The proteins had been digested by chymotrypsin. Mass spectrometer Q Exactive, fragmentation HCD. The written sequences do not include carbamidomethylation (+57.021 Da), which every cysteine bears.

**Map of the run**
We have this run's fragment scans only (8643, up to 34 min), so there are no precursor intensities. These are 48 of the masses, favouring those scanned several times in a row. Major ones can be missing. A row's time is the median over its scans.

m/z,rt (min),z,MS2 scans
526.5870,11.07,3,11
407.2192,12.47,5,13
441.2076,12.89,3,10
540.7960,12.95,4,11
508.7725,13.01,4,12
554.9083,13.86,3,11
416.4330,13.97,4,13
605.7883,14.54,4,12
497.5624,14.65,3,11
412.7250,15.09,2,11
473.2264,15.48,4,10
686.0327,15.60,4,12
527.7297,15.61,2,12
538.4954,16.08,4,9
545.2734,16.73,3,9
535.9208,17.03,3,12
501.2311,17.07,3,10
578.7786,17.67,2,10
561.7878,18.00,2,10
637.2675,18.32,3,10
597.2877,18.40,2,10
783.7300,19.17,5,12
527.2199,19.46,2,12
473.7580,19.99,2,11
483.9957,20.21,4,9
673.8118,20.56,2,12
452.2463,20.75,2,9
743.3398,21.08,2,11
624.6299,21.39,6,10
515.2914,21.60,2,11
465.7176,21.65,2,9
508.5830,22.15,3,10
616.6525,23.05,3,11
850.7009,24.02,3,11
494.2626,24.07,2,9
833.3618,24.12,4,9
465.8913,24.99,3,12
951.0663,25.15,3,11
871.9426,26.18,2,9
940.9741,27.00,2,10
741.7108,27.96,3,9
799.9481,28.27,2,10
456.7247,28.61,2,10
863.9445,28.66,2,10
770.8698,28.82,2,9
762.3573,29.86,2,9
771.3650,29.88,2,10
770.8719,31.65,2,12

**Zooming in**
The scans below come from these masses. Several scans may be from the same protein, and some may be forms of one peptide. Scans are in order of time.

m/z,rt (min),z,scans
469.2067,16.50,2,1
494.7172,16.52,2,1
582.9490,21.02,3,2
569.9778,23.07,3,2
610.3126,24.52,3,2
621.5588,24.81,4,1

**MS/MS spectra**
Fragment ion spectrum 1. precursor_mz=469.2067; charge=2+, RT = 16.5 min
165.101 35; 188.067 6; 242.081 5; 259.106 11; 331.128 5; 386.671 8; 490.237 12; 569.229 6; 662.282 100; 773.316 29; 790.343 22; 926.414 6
Call: FQGDREW
Assignment confidence: 99%
Annotated peaks:
- y3+, 490.237
- y5+, 662.282
- y6+, 790.343
- y6-NH3+, 773.316
- y6-H2O++, 386.671
- b2-NH3+, 259.106

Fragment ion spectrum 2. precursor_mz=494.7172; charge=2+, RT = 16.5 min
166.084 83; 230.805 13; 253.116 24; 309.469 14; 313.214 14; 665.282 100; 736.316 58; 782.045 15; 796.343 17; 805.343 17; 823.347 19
Call: REYTDASF
Assignment confidence: 85%
Annotated peaks:
- y1+, 166.084
- y2+, 253.116
- b5+, 665.282
- b6+, 736.316
- b7+, 823.347
- b7-H2O+, 805.343

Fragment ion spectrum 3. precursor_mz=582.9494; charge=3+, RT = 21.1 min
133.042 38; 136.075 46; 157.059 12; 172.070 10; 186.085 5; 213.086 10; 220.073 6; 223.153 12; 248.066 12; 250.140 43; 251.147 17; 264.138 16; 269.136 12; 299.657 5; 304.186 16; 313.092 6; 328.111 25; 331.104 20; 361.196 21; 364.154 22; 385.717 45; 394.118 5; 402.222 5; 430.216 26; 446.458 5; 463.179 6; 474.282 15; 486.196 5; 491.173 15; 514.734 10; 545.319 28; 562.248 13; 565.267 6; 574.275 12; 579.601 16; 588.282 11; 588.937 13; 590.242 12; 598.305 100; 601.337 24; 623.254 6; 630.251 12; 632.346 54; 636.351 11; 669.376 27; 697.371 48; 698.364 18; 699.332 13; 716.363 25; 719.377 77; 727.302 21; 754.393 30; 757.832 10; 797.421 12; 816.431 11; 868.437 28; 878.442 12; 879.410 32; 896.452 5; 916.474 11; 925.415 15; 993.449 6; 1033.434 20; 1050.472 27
Call: RSWPAVGNCSSALRW
Assignment confidence: 99%
Annotated peaks:
- y2+, 361.196
- y3+, 474.282
- y4+, 545.319
- y5+, 632.346
- y6+, 719.377
- y7+, 879.410
- y8+, 993.449
- y9+, 1050.472
- b3+, 430.216
- b4++, 264.138
- b5+, 598.305
- b5++, 299.657
- b6+, 697.371
- b7+, 754.393
- b8+, 868.437
- b9++, 514.734
- y9-NH3+, 1033.434
- a3+, 402.222
- a6+, 669.376
- internal-GN, 172.070
- internal-CS-CO, 220.073
- internal-CS, 248.066
- immonium C(cam), 133.042

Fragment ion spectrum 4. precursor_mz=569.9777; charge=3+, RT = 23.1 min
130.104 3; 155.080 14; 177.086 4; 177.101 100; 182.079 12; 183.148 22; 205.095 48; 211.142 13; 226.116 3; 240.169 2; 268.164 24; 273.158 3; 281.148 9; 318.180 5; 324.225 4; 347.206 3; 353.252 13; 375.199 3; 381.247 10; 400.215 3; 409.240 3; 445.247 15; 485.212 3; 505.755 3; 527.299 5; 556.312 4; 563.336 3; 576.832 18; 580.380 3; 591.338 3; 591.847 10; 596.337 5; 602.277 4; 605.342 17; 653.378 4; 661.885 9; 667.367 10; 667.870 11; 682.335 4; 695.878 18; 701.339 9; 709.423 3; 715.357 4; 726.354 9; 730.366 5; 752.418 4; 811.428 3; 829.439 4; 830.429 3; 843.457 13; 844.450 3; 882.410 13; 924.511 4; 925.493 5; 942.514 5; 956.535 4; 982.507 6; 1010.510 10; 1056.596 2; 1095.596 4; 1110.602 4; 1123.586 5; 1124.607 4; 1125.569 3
Call: GFLGPIIKAETGDKVY
Assignment confidence: 99%
Annotated peaks:
- y1+, 182.079
- y2+, 281.148
- y3+, 409.240
- y6+, 682.335
- y8+, 882.410
- y9+, 1010.510
- y9++, 505.755
- y10+, 1123.586
- y12++, 667.367
- y13++, 695.878
- y14++, 752.418
- b2+, 205.095
- b3+, 318.180
- b4+, 375.199
- b11-NH3+, 1110.602
- a2+, 177.101
- a4+, 347.206
- internal-GP, 155.080
- internal-PI-CO, 183.148
- internal-PI, 211.142
- internal-LGP, 268.164
- internal-PII, 324.225
- internal-LGPI, 381.247
- internal-GDKV, 400.215
- y12++ isotope, 667.870

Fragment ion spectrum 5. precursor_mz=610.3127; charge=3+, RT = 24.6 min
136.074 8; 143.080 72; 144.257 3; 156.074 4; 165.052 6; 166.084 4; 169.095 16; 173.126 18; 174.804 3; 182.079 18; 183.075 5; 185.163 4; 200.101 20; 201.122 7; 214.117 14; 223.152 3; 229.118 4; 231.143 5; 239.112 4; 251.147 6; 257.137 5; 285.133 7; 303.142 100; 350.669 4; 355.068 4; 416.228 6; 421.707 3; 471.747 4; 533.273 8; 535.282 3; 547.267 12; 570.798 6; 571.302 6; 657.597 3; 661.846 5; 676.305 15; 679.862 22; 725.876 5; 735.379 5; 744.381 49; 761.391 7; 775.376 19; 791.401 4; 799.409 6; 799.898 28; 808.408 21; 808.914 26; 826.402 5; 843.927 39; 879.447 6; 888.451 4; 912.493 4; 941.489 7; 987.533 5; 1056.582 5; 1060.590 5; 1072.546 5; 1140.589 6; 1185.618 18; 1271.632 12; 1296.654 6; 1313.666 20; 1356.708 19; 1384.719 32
Call: AAAQENTRVIVEMIHF
Assignment confidence: 99%
Annotated peaks:
- y1+, 166.084
- y2+, 303.142
- y3+, 416.228
- y4+, 547.267
- y5+, 676.305
- y6+, 775.376
- y7+, 888.451
- y8+, 987.533
- y11++, 679.862
- y12++, 744.381
- y13++, 808.408
- y14++, 843.927
- y15++, 879.447
- b2+, 143.080
- b3+, 214.117
- b8++, 421.707
- y2-H2O+, 285.133
- y12-H2O++, 735.379
- y13-H2O++, 799.409
- y13-NH3++, 799.898
- internal-AQ, 200.101
- internal-VE-CO, 201.122
- internal-IH-CO, 223.152
- internal-VE, 229.118
- internal-IH, 251.147
- y13++ isotope, 808.914

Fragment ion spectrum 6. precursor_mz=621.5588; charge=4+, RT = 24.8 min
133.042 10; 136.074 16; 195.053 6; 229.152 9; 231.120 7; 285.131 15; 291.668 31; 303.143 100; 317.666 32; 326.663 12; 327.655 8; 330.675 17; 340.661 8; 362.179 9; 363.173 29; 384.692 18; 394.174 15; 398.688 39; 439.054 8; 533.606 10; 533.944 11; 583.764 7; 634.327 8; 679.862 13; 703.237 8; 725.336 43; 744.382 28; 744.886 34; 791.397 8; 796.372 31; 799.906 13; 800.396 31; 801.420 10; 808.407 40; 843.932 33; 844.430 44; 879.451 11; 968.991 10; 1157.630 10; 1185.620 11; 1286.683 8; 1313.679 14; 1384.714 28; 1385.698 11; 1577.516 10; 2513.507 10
Call: KHDLCAAAQENTRVIVEMIHF picked at isotope +1
Assignment confidence: 90%
Annotated peaks:
- y2+, 303.143
- y11++, 679.862
- y12++, 744.382
- y13++, 808.407
- y14++, 843.932
- y15++, 879.451
- b5++, 327.655
- b6+, 725.336
- b6++, 363.173
- b7+, 796.372
- b7++, 398.688
- y2-H2O+, 285.131
- y13-NH3++, 799.906
- immonium C(cam), 133.042
- y12++ isotope, 744.886
- y14++ isotope, 844.430

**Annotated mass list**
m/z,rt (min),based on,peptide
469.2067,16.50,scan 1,FQGDREW
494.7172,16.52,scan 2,REYTDASF
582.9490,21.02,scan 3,RSWPAVGNCSSALRW
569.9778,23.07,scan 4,GFLGPIIKAETGDKVY
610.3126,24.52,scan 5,AAAQENTRVIVEMIHF
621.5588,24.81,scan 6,KHDLCAAAQENTRVIVEMIHF picked at isotope +1